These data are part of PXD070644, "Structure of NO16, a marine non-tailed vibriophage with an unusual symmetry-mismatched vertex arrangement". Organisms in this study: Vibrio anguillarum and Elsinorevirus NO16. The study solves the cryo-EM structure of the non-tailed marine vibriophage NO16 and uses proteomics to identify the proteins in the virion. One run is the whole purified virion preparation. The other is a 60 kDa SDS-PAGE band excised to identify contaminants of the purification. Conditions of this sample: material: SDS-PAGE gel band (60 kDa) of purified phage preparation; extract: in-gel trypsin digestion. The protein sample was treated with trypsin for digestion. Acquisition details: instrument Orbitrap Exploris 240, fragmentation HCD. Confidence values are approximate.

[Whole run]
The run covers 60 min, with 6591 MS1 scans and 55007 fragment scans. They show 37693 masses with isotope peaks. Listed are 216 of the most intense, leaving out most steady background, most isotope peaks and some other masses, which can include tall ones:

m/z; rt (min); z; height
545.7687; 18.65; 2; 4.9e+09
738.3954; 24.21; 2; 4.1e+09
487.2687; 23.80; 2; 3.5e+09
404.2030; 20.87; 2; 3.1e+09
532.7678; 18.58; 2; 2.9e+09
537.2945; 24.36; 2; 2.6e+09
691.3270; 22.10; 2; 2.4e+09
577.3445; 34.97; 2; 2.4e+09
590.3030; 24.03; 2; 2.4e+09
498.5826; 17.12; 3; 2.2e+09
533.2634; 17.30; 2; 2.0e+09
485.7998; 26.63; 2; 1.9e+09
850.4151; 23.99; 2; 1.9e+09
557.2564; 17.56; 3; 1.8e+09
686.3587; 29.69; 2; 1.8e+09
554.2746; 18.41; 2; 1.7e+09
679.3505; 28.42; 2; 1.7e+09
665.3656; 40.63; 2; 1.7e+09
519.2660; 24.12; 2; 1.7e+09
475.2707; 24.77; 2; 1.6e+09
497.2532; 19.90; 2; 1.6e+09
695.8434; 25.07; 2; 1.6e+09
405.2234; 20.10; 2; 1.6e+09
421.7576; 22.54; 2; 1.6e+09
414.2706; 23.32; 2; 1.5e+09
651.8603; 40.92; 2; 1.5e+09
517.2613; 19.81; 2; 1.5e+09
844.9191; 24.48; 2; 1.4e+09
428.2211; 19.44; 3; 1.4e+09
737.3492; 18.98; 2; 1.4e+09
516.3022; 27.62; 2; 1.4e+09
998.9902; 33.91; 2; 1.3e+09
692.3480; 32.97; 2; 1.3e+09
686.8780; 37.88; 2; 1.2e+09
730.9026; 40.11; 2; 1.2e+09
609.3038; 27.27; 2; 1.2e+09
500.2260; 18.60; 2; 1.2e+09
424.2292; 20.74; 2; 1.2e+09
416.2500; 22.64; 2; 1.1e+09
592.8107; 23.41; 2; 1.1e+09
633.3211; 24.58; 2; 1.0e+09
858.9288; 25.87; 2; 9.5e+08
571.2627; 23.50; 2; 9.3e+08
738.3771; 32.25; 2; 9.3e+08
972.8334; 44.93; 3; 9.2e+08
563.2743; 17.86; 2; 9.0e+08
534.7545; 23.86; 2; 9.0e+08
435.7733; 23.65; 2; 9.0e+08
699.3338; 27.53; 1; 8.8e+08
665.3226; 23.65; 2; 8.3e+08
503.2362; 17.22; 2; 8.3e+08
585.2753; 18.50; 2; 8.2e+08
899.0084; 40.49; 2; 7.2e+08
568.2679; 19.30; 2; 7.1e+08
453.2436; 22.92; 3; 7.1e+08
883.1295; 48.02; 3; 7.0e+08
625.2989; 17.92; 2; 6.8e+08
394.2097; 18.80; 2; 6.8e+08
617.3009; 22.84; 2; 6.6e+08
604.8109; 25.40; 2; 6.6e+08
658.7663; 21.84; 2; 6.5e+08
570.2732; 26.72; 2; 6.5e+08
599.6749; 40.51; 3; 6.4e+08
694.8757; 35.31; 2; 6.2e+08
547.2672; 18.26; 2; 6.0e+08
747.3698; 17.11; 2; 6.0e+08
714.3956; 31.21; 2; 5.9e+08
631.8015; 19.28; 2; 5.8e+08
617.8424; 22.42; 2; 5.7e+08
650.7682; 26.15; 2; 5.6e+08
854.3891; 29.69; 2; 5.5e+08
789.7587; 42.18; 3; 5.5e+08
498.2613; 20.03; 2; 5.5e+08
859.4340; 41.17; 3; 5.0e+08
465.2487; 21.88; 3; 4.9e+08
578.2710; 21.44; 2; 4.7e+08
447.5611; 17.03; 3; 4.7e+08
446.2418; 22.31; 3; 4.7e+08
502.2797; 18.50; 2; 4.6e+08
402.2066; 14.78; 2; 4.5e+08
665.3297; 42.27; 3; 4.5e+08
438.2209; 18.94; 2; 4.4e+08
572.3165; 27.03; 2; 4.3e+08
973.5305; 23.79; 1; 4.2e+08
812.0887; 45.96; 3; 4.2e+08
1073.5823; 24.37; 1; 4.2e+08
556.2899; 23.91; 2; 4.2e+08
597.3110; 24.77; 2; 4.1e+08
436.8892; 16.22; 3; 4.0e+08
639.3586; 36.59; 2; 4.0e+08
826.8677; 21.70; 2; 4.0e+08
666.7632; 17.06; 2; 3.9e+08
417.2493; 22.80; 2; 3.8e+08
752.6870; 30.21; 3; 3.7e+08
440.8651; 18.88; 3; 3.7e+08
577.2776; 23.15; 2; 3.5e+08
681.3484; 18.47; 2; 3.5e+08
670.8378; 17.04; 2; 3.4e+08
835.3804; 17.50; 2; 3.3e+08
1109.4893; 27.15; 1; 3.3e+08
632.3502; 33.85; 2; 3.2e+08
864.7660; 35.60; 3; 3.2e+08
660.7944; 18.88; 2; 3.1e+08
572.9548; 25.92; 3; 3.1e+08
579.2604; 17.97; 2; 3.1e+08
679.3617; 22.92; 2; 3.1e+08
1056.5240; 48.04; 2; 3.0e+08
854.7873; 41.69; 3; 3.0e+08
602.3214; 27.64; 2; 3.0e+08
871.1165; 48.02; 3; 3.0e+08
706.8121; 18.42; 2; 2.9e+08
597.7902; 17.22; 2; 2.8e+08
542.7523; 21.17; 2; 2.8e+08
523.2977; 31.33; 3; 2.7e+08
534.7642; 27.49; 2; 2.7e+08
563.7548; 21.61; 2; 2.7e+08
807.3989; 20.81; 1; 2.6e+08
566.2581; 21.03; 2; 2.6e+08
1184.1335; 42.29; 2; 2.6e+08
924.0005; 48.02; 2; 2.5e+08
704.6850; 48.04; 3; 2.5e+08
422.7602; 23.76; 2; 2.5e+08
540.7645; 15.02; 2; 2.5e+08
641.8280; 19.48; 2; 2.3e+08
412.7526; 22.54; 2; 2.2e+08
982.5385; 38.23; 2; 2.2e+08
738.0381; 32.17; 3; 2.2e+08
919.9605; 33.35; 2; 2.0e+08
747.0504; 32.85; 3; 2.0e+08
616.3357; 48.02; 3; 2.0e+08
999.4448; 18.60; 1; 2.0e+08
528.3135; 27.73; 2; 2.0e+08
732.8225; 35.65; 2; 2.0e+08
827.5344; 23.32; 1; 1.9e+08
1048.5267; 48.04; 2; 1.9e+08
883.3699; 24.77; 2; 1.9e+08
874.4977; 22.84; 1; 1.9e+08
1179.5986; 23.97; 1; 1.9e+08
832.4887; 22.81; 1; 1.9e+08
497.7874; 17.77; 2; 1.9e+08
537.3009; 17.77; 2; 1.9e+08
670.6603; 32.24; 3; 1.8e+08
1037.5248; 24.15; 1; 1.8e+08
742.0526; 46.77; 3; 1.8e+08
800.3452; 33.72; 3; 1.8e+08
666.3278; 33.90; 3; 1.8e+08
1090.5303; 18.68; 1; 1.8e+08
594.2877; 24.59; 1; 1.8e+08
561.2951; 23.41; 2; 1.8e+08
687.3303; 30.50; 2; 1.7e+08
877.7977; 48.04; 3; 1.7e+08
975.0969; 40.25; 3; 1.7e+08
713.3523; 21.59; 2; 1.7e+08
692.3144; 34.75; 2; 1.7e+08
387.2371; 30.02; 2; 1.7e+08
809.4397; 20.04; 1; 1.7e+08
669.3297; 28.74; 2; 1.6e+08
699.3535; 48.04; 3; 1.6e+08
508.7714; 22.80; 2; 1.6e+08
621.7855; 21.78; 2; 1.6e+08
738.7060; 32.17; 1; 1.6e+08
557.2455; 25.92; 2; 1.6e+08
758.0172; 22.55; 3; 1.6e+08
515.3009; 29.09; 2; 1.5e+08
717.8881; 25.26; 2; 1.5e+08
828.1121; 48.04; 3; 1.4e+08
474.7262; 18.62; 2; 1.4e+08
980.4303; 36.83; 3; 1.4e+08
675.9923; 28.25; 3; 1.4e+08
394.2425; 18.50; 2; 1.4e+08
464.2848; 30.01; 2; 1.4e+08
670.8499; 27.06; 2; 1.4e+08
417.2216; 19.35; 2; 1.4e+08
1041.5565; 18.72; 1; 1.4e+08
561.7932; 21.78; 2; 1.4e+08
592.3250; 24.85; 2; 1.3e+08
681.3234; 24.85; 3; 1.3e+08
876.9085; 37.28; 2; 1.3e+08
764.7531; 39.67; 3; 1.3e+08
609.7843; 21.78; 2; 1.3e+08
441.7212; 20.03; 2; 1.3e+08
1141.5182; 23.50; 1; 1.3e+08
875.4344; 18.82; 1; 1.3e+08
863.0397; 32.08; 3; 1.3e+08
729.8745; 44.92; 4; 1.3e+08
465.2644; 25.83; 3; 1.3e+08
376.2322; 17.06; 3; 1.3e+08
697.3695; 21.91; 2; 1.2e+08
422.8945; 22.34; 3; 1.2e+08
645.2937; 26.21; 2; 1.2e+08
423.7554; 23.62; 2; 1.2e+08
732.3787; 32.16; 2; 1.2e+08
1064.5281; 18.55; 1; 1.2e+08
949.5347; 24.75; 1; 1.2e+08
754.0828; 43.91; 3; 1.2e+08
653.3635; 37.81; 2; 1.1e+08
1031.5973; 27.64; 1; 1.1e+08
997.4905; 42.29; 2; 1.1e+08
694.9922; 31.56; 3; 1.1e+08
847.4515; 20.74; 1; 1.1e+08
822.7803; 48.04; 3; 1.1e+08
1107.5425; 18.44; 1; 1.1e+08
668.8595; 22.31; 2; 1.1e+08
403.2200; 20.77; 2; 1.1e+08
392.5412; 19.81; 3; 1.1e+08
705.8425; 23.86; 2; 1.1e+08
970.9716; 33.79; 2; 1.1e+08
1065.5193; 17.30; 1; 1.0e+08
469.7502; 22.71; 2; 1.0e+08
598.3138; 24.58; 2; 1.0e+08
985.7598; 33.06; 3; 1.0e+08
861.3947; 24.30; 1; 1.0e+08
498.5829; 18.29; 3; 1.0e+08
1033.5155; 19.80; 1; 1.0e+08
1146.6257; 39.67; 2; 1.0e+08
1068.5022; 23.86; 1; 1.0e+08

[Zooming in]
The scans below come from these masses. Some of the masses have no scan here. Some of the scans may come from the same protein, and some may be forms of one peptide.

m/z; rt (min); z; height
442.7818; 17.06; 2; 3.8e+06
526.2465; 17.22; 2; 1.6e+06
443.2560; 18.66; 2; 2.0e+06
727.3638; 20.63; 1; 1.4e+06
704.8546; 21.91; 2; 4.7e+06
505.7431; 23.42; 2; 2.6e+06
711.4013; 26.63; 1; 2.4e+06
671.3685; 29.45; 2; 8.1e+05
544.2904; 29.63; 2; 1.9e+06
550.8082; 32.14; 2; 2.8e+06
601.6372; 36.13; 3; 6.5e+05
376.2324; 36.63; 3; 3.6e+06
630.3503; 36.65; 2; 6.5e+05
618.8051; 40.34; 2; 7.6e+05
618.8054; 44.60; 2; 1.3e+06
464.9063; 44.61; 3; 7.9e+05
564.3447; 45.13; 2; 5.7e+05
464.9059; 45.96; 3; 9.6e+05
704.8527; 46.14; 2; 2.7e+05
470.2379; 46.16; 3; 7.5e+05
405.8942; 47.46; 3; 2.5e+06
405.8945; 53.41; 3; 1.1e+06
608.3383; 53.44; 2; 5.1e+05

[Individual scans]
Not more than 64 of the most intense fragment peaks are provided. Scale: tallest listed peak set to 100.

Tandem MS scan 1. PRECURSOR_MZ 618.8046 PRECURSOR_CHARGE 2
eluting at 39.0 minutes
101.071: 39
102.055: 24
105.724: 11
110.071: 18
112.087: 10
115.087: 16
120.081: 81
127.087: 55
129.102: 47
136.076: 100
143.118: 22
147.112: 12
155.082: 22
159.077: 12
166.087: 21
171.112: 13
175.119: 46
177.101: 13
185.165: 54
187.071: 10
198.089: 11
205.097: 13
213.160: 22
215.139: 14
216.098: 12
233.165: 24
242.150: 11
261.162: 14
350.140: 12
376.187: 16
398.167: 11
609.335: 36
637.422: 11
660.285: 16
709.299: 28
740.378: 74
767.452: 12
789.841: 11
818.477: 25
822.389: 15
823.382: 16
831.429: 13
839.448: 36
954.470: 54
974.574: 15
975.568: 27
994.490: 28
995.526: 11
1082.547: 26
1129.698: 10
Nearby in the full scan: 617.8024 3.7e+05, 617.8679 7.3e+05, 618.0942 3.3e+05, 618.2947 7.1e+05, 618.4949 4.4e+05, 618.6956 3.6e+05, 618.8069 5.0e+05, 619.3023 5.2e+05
Sequences that fit:
1) GPQDVMGYITR | 0.99
Source protein: Viral coat protein P2 N-terminal domain-containing protein (EAY07_15855, A0AAW4ARE3)
Explained peaks: Imm-Q (101.071) | Imm-R-NH3 (112.087) | a2 (127.087) | Imm-Y (136.076) | b2 (155.082) | y1 (175.119) | b4 (398.167) | y5 (609.335) | y6 (740.378) | y7 (839.448) | y8 (954.470)

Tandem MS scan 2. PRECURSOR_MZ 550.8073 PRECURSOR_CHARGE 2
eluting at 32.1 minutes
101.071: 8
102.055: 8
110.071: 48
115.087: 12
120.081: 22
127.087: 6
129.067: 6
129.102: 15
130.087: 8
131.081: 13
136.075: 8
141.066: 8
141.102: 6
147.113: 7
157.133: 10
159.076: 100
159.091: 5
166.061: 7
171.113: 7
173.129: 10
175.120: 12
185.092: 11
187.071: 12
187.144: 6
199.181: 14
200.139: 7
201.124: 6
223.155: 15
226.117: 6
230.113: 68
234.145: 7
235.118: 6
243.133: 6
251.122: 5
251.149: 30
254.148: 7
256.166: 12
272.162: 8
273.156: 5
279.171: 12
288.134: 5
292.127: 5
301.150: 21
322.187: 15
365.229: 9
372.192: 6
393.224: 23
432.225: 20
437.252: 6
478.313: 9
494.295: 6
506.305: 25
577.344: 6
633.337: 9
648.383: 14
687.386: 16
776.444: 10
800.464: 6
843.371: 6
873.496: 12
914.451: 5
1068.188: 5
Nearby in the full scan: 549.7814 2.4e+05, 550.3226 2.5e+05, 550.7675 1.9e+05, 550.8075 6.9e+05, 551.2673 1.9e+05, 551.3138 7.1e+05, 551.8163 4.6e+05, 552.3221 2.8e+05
Sequences that fit:
1) TGAAIAAIHIY | 0.99
Source protein: Viral coat protein P2 N-terminal domain-containing protein (EAY07_15855, A0AAW4ARE3)
Explained peaks: Imm-H (110.071) | a2 (131.081) | Imm-Y (136.075) | b2-H2O (141.066) | b2 (159.076) | b3 (230.113) | int(AAI) (256.166) | a4 (273.156) | b4 (301.150) | int(AIH) (322.187) | int(AAIH) (393.224) | y3 (432.225) | y6 (687.386) | y7 (800.464)

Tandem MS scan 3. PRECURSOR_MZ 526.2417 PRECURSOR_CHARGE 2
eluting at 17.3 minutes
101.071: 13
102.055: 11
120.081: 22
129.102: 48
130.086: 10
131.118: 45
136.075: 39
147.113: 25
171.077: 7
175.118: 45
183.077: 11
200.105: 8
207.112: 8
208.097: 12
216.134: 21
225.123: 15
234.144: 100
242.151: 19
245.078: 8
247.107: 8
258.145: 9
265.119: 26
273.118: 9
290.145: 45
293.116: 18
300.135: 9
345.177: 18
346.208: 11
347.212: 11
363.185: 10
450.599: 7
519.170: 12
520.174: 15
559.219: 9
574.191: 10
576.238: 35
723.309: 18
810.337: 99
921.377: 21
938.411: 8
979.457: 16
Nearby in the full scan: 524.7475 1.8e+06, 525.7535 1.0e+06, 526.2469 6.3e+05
Sequences that fit:
1) IQSFGNDDR | 0.99
Explained peaks: Imm-Q (101.071) | Imm-F (120.081) | y1 (175.118) | b2-NH3 (225.123) | b2 (242.151) | y2-NH3 (273.118) | y2 (290.145) | y5-NH3 (559.219) | y5 (576.238) | y6 (723.309) | y7 (810.337) | y8-NH3 (921.377) | y8 (938.411)

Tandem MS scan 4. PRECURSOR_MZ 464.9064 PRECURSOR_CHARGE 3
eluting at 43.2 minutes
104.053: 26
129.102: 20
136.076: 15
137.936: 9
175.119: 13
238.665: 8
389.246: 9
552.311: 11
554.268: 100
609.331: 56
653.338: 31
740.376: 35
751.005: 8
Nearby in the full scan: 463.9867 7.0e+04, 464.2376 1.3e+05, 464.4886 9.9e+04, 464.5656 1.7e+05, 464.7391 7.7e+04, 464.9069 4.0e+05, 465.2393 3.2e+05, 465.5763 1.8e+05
Compared with scan 1, the neutral mass is about 156.10 Da heavier. The peaks in common include scan 1's y1, y5 and y6. Moved by the same mass: scan 1's b4 to 554.268 (b5 here).
Sequences that fit:
1) RGPQDVMGYITR | 0.99
Source protein: Viral coat protein P2 N-terminal domain-containing protein (EAY07_15855, A0AAW4ARE3)
Explained peaks: Imm-M (104.053) | Imm-Y (136.076) | y1 (175.119) | y3 (389.246) | y4 (552.311) | b5 (554.268) | y5 (609.331) | b6 (653.338) | y6 (740.376)

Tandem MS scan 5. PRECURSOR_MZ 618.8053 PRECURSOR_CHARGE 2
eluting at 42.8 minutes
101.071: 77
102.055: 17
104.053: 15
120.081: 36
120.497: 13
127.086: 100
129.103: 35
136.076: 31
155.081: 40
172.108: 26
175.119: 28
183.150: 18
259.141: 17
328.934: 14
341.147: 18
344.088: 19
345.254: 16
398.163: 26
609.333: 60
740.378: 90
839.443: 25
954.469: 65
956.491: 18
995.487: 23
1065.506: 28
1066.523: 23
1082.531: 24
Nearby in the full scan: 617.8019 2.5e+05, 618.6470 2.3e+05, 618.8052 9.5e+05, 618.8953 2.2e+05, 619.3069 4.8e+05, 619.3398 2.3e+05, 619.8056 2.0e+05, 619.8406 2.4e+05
The same precursor as scan 1, but 4 min later. The peaks in common include that scan's b2, b4, y1, y5, y6, y7 and y8.
Sequences that fit:
1) GPQDVMGYITR | 0.99
Source protein: Viral coat protein P2 N-terminal domain-containing protein (EAY07_15855, A0AAW4ARE3)
Explained peaks: Imm-Q (101.071) | Imm-M (104.053) | a2 (127.086) | Imm-Y (136.076) | b2 (155.081) | y1 (175.119) | y2-NH3 (259.141) | int(PQD) (341.147) | b4 (398.163) | y5 (609.333) | y6 (740.378) | y7 (839.443) | y8 (954.469) | y9-NH3 (1065.506) | y9 (1082.531)

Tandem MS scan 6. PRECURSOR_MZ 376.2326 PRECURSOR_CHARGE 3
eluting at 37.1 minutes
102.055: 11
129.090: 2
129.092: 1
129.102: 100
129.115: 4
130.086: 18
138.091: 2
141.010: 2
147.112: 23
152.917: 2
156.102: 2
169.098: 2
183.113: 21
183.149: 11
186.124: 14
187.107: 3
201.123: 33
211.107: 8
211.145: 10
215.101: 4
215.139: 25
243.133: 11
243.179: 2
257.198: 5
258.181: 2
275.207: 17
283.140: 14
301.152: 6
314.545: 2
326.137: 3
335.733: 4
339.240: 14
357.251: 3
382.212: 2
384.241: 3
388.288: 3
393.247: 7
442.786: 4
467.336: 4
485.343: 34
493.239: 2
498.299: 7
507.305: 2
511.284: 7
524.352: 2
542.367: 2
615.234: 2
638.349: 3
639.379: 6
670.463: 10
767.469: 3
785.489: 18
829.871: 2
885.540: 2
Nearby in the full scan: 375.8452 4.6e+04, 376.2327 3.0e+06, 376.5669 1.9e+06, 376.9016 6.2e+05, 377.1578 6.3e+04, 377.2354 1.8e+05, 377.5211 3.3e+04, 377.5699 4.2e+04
Sequences that fit:
1) IEVDGKPIKK | 0.99
Source protein: Viral coat protein P2 N-terminal domain-containing protein (EAY07_15855, A0AAW4ARE3)
Explained peaks: Imm-E (102.055) | y1-H2O (129.102) | y1-NH3 (130.086) | y1 (147.112) | a2 (215.139) | b2 (243.133) | y4++ (243.179) | y2-H2O (257.198) | y2-NH3 (258.181) | y2 (275.207) | int(DGK) (301.152) | y6++ (335.733) | int(KPI) (339.240) | y7-H2O++ (384.241) | y3 (388.288) | y7++ (393.247) | y8++ (442.786) | y4-H2O (467.336) | y4 (485.343) | y9-H2O++ (498.299) | y9++ (507.305) | y6 (670.463) | y7-H2O (767.469) | y7 (785.489)

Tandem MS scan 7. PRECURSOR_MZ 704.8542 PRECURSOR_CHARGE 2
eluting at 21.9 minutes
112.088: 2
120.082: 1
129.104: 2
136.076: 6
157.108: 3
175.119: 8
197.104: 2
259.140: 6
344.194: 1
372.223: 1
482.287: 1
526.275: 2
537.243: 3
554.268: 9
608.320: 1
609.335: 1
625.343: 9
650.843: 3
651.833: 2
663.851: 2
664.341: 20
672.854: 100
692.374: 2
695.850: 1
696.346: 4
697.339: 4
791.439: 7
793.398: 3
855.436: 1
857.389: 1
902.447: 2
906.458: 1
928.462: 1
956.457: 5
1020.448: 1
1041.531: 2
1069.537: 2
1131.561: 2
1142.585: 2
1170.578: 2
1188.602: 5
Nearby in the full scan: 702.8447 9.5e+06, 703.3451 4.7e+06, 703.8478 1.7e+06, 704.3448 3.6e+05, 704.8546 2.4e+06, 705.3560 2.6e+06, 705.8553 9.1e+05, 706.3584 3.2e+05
Relative to scan 4, the neutral mass is about 16.00 Da heavier. Recurring here: scan 4's b5, y1 and y5.
Sequences that fit:
1) RGPQDVM[+15.9949]GYITR | 0.90
Source protein: Viral coat protein P2 N-terminal domain-containing protein (EAY07_15855, A0AAW4ARE3)
Explained peaks: Imm-Y (136.076) | y1-H2O (157.108) | y1 (175.119) | b2-NH3 (197.104) | y2-NH3 (259.140) | y3-NH3 (372.223) | a5 (526.275) | b5-NH3 (537.243) | b5 (554.268) | y5 (609.335) | p-CH4SO++ (672.854) | y6-CH4SO (692.374) | p-H2O++ (695.850) | p-NH3++ (696.346) | y7-CH4SO (791.439) | b8-CH4SO (793.398) | y7 (855.436) | b8 (857.389) | b9-CH4SO (956.457) | b9 (1020.448) | b10-CH4SO (1069.537) | y11-CH4SO (1188.602)

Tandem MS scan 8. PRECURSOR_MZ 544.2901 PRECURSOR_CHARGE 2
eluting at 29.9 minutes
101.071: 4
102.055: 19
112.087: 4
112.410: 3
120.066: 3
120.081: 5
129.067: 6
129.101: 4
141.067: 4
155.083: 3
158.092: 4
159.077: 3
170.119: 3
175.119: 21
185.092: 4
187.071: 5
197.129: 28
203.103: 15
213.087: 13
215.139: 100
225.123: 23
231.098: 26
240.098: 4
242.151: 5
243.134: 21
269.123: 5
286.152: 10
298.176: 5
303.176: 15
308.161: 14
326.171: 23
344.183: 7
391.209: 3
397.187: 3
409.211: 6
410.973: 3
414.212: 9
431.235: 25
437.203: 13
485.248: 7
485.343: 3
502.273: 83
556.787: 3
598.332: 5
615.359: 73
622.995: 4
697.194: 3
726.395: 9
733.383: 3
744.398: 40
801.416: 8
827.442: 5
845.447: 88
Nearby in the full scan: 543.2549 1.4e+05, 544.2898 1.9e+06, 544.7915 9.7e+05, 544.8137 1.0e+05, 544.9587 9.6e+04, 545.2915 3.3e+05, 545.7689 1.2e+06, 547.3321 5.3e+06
Sequences that fit:
1) ELTELAQQR | 0.99
Source protein: Viral coat protein P2 N-terminal domain-containing protein (EAY07_15855, A0AAW4ARE3)
Explained peaks: Imm-Q (101.071) | a1 (102.055) | Imm-R-NH3 (112.087) | y1-NH3 (158.092) | y1 (175.119) | int(TE-CO) (203.103) | int(TE-H2O) (213.087) | a2 (215.139) | b2-H2O (225.123) | int(TE) (231.098) | b2 (243.134) | y2-NH3 (286.152) | y2 (303.176) | b3-H2O (326.171) | b3 (344.183) | y3-NH3 (414.212) | y3 (431.235) | y4-NH3 (485.248) | y4 (502.273) | y5-NH3 (598.332) | y5 (615.359) | y6-H2O (726.395) | y6 (744.398) | y7-H2O (827.442) | y7 (845.447)

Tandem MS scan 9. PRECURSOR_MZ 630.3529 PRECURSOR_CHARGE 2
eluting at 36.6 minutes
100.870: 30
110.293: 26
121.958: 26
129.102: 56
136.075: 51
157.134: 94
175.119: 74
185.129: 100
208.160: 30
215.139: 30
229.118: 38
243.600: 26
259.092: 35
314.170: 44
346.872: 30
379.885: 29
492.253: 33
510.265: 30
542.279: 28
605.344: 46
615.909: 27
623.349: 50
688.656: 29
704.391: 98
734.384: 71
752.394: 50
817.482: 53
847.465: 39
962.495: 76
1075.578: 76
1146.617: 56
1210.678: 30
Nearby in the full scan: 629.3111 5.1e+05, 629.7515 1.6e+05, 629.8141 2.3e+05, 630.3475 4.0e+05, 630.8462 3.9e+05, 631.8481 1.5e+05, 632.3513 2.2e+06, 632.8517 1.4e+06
Sequences that fit:
1) LALDLE[-18.0106]IATYR | 0.30
2) LALDIE[-18.0106]IATYR | 0.30
3) LALDLEIAT[-18.0106]YR | 0.25
Explained peaks for the leading candidate: Imm-Y (136.075) | a2 (157.134) | y1 (175.119) | b2 (185.129) | int(LD) (229.118) | y4-H2O (492.253) | y4 (510.265) | y5-H2O (605.344) | y5 (623.349) | y6 (734.384) | y7 (847.465) | y8 (962.495) | y9 (1075.578) | y10 (1146.617)

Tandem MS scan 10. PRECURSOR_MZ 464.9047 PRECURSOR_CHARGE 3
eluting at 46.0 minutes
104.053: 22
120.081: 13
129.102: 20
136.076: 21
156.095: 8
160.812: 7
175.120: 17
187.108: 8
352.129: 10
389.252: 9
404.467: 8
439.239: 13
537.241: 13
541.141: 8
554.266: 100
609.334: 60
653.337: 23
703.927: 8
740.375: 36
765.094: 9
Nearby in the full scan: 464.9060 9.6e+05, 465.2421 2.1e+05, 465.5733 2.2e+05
Same precursor as scan 4, but 3 min later. The peaks in common include that scan's b5, b6, y1, y3, y5 and y6.
Sequences that fit:
1) RGPQDVMGYITR | 0.99
Source protein: Viral coat protein P2 N-terminal domain-containing protein (EAY07_15855, A0AAW4ARE3)
Explained peaks: Imm-M (104.053) | Imm-Y (136.076) | b3++ (156.095) | y1 (175.120) | y3 (389.252) | b4 (439.239) | b5-NH3 (537.241) | b5 (554.266) | y5 (609.334) | b6 (653.337) | y6 (740.375)

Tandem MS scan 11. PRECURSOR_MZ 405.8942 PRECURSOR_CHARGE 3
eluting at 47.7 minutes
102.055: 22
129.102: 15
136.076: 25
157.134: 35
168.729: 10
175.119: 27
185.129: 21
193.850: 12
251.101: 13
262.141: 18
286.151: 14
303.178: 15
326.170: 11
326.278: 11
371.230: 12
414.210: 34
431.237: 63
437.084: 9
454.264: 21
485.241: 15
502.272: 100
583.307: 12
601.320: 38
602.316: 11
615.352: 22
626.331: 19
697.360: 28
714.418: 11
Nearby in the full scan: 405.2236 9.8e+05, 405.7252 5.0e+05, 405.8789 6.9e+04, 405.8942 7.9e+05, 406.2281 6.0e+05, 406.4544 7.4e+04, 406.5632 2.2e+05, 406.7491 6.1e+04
Against scan 8, the neutral mass is about 128.10 Da heavier. The peaks in common include that scan's y1, y2, y3, y4 and y5. Moved by the same mass: scan 8's b2 to 371.230 (b3 here).
Sequences that fit:
1) KELTELAQQR | 0.99
Source protein: Viral coat protein P2 N-terminal domain-containing protein (EAY07_15855, A0AAW4ARE3)
Explained peaks: Imm-E (102.055) | int(LA-CO) (157.134) | y1 (175.119) | int(LA) (185.129) | y2-NH3 (286.151) | y2 (303.178) | b3 (371.230) | y3-NH3 (414.210) | y3 (431.237) | b4-H2O (454.264) | y4 (502.272) | b5-H2O (583.307) | b5 (601.320) | y5 (615.352)

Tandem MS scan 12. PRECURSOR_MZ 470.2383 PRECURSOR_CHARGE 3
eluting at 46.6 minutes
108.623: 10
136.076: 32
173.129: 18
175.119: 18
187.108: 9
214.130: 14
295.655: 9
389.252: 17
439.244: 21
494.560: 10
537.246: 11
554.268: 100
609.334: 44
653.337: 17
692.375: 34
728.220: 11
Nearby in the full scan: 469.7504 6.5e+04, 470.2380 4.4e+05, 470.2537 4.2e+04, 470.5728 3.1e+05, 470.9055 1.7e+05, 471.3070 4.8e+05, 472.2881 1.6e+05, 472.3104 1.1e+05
Same neutral mass as scan 7, in a different charge state, but 25 min later. The peaks in common include scan 7's b5, y1 and y5.
Sequences that fit:
1) RGPQDVM[+15.9949]GYITR | 0.99
Source protein: Viral coat protein P2 N-terminal domain-containing protein (EAY07_15855, A0AAW4ARE3)
Explained peaks: Imm-Y (136.076) | y1 (175.119) | b2 (214.130) | y3 (389.252) | b4 (439.244) | b5-NH3 (537.246) | b5 (554.268) | y5 (609.334) | b6 (653.337) | y6-CH4SO (692.375)

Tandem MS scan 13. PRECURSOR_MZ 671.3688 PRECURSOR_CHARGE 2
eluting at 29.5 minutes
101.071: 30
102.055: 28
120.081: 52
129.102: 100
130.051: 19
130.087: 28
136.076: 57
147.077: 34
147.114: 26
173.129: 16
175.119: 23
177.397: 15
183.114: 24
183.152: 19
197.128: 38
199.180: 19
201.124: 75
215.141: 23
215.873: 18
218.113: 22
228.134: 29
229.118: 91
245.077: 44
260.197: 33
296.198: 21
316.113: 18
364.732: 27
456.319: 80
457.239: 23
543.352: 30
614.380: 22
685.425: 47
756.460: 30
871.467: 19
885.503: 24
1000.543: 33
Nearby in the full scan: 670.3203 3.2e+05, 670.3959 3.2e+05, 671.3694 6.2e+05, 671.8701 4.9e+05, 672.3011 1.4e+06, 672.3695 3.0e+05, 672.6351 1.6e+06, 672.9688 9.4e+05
Sequences that fit:
1) IDIDEAAASPVLK | 0.99
Source protein: Viral coat protein P2 N-terminal domain-containing protein (EAY07_15855, A0AAW4ARE3)
Explained peaks: Imm-E (102.055) | y1-H2O (129.102) | y1-NH3 (130.087) | y1 (147.114) | int(PV) (197.128) | a2 (201.124) | b2 (229.118) | int(DE) (245.077) | y2 (260.197) | int(DEA) (316.113) | y4 (456.319) | y5 (543.352) | y6 (614.380) | y7 (685.425) | y8 (756.460) | y9 (885.503) | y10 (1000.543)

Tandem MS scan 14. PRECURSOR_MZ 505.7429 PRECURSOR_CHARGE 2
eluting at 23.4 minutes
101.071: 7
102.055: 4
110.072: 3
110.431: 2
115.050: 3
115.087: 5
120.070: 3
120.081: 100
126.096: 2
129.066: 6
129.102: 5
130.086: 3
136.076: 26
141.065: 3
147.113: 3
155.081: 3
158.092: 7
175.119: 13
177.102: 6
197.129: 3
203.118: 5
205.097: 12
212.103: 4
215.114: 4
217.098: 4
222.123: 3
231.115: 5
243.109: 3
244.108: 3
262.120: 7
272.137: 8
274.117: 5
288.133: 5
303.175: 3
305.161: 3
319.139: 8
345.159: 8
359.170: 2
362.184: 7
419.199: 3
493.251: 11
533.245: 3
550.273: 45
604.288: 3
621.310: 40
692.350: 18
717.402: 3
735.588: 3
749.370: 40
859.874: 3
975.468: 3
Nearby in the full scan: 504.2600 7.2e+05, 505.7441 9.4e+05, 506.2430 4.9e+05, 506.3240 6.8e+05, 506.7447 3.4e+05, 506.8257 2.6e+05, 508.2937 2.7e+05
Sequences that fit:
1) GGFGAAGGFGGR | 0.99
Explained peaks: int(GA-CO) (101.071) | b2 (115.050) | Imm-F (120.081) | int(GA) (129.066) | y1-NH3 (158.092) | y1 (175.119) | int(GF-CO) (177.102) | int(GF) (205.097) | y2-NH3 (215.114) | b3-H2O (244.108) | b3 (262.120) | y3-NH3 (272.137) | b4 (319.139) | y4-NH3 (419.199) | y5 (493.251) | y6-NH3 (533.245) | y6 (550.273) | y7-NH3 (604.288) | y7 (621.310) | y8 (692.350) | y9 (749.370)

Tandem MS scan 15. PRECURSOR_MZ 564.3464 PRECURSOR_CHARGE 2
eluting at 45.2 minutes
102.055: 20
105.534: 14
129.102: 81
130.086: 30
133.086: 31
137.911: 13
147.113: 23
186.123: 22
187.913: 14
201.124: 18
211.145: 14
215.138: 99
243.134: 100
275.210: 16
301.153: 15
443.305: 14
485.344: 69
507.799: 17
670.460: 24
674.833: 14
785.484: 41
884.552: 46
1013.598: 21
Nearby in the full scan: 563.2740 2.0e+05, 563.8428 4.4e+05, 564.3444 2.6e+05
Sequences that fit:
1) IEVDGKPIKK isolated at M+1 | 0.99
Source protein: Viral coat protein P2 N-terminal domain-containing protein (EAY07_15855, A0AAW4ARE3)
Explained peaks: Imm-E (102.055) | y1-H2O (129.102) | y1-NH3 (130.086) | y1 (147.113) | int(GK) (186.123) | int(PI) (211.145) | a2 (215.138) | b2 (243.134) | y2 (275.210) | int(DGK) (301.153) | y4 (485.344) | y6 (670.460) | y7 (785.484) | y8 (884.552) | y9 (1013.598)

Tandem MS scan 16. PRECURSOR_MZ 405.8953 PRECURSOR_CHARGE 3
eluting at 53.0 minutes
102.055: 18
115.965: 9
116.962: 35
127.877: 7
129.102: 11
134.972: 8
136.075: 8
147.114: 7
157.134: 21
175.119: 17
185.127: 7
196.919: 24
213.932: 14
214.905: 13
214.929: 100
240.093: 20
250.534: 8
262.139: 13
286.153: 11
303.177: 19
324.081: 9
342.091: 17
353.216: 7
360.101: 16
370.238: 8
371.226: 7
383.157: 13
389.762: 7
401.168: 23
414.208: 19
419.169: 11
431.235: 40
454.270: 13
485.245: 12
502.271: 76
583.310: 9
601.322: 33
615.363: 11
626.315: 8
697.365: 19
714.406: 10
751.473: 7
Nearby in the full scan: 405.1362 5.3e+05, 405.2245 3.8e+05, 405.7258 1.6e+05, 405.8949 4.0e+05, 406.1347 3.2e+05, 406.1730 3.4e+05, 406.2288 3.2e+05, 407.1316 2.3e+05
The same precursor as scan 11, but 5 min later. Shared peaks include that scan's b3, b5, y1, y2, y3, y4 and y5.
Sequences that fit:
1) KELTELAQQR | 0.99
Source protein: Viral coat protein P2 N-terminal domain-containing protein (EAY07_15855, A0AAW4ARE3)
Explained peaks: Imm-E (102.055) | int(LA-CO) (157.134) | y1 (175.119) | int(LA) (185.127) | y2-NH3 (286.153) | y2 (303.177) | b3-H2O (353.216) | b3 (371.226) | y3-NH3 (414.208) | y3 (431.235) | b4-H2O (454.270) | y4-NH3 (485.245) | y4 (502.271) | b5-H2O (583.310) | b5 (601.322) | y5 (615.363) | b6-NH3 (697.365) | b6 (714.406)

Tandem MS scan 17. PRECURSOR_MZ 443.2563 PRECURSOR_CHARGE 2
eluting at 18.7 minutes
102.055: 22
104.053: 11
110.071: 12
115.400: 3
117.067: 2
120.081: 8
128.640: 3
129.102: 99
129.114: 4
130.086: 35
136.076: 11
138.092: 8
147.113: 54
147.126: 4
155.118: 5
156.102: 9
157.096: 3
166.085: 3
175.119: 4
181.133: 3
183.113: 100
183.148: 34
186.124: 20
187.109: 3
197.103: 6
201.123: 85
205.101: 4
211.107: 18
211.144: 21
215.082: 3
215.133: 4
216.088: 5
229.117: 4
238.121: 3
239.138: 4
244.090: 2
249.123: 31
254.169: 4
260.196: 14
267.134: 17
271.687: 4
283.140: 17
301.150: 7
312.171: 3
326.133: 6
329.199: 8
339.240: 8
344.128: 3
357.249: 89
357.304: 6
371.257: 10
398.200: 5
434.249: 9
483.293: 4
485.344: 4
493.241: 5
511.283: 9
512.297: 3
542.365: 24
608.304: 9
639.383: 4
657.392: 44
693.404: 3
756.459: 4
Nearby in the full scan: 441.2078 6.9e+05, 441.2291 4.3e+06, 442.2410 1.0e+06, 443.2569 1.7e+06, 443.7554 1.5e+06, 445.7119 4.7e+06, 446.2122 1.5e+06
Sequences that fit:
1) EVDGKPIK | 0.99
Source protein: Viral coat protein P2 N-terminal domain-containing protein (EAY07_15855, A0AAW4ARE3)
Explained peaks: a1 (102.055) | y1-H2O (129.102) | y1-NH3 (130.086) | y1 (147.113) | int(PI-CO) (183.148) | int(GK) (186.124) | a2 (201.123) | b2-H2O (211.107) | int(PI) (211.144) | b2 (229.117) | y2 (260.196) | y5++ (271.687) | int(DGK) (301.150) | b3-H2O (326.133) | y6++ (329.199) | y3-H2O (339.240) | y3 (357.249) | int(DGKP) (398.200) | p-H2O++ (434.249) | y4 (485.344) | y5 (542.365) | b6-H2O (608.304) | y6-H2O (639.383) | y6 (657.392) | y7 (756.459)

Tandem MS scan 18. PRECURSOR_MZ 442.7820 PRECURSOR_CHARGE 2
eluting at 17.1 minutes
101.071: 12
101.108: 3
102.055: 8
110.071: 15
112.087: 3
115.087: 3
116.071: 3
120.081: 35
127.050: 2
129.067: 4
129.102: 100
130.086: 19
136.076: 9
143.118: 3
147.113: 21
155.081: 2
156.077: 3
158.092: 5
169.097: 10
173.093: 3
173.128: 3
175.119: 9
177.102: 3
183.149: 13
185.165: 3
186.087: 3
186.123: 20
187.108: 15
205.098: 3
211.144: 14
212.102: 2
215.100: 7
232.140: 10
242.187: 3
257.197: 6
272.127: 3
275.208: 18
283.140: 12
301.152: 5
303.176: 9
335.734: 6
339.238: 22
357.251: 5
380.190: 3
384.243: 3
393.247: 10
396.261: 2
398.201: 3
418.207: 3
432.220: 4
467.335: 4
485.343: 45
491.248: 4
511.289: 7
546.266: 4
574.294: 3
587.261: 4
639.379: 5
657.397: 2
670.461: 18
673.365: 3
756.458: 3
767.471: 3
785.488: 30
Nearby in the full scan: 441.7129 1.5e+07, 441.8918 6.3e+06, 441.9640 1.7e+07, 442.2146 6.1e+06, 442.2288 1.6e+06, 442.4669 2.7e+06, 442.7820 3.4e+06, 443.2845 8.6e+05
Relative to scan 6, the neutral mass is about 242.13 Da lighter. Recurring here: that scan's y1, y2, y4, y6, y6++, y7 and y7++.
Sequences that fit:
1) VDGKPIKK | 0.99
Source protein: Viral coat protein P2 N-terminal domain-containing protein (EAY07_15855, A0AAW4ARE3)
Explained peaks: Imm-K (101.108) | y1-H2O (129.102) | y1-NH3 (130.086) | y1 (147.113) | a2 (187.108) | b2 (215.100) | y2-H2O (257.197) | b3 (272.127) | y2 (275.208) | int(DGK) (301.152) | y6++ (335.734) | int(KPI) (339.238) | y7-H2O++ (384.243) | y7++ (393.247) | int(GKPI) (396.261) | int(DGKP) (398.201) | y4-H2O (467.335) | y4 (485.343) | y6 (670.461) | y7-H2O (767.471) | y7 (785.488)

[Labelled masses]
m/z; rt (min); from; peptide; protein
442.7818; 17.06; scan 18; VDGKPIKK; Viral coat protein P2 N-terminal domain-containing protein (A0AAW4ARE3)
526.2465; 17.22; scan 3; IQSFGNDDR; -
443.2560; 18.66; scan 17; EVDGKPIK; Viral coat protein P2 N-terminal domain-containing protein (A0AAW4ARE3)
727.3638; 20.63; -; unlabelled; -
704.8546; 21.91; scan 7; RGPQDVM[+15.9949]GYITR; Viral coat protein P2 N-terminal domain-containing protein (A0AAW4ARE3)
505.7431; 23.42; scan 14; GGFGAAGGFGGR; -
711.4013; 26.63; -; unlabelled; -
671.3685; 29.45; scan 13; IDIDEAAASPVLK; Viral coat protein P2 N-terminal domain-containing protein (A0AAW4ARE3)
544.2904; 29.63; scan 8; ELTELAQQR; Viral coat protein P2 N-terminal domain-containing protein (A0AAW4ARE3)
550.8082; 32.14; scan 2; TGAAIAAIHIY; Viral coat protein P2 N-terminal domain-containing protein (A0AAW4ARE3)
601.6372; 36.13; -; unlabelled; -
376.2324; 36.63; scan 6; IEVDGKPIKK; Viral coat protein P2 N-terminal domain-containing protein (A0AAW4ARE3)
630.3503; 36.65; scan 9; LALDLE[-18.0106]IATYR (site uncertain); -
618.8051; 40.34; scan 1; GPQDVMGYITR; Viral coat protein P2 N-terminal domain-containing protein (A0AAW4ARE3)
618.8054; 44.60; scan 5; GPQDVMGYITR; Viral coat protein P2 N-terminal domain-containing protein (A0AAW4ARE3)
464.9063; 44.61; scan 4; RGPQDVMGYITR; Viral coat protein P2 N-terminal domain-containing protein (A0AAW4ARE3)
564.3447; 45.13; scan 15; IEVDGKPIKK isolated at M+1; Viral coat protein P2 N-terminal domain-containing protein (A0AAW4ARE3)
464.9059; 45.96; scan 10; RGPQDVMGYITR; Viral coat protein P2 N-terminal domain-containing protein (A0AAW4ARE3)
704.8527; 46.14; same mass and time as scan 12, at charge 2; RGPQDVM[+15.9949]GYITR; Viral coat protein P2 N-terminal domain-containing protein (A0AAW4ARE3)
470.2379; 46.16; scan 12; RGPQDVM[+15.9949]GYITR; Viral coat protein P2 N-terminal domain-containing protein (A0AAW4ARE3)
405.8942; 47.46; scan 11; KELTELAQQR; Viral coat protein P2 N-terminal domain-containing protein (A0AAW4ARE3)
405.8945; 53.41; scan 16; KELTELAQQR; Viral coat protein P2 N-terminal domain-containing protein (A0AAW4ARE3)
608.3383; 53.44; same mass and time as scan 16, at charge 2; KELTELAQQR; Viral coat protein P2 N-terminal domain-containing protein (A0AAW4ARE3)

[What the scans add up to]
- Scans 1, 2, 4, 5, 6, 7, 8, 10, 11, 12, 13, 15, 16, 17 and 18: 9 peptides of Viral coat protein P2 N-terminal domain-containing protein (EAY07_15855, A0AAW4ARE3). These scans cover residues 50-59, 90-99, 115-127, 132-143 and 166-176 of its 265 residues.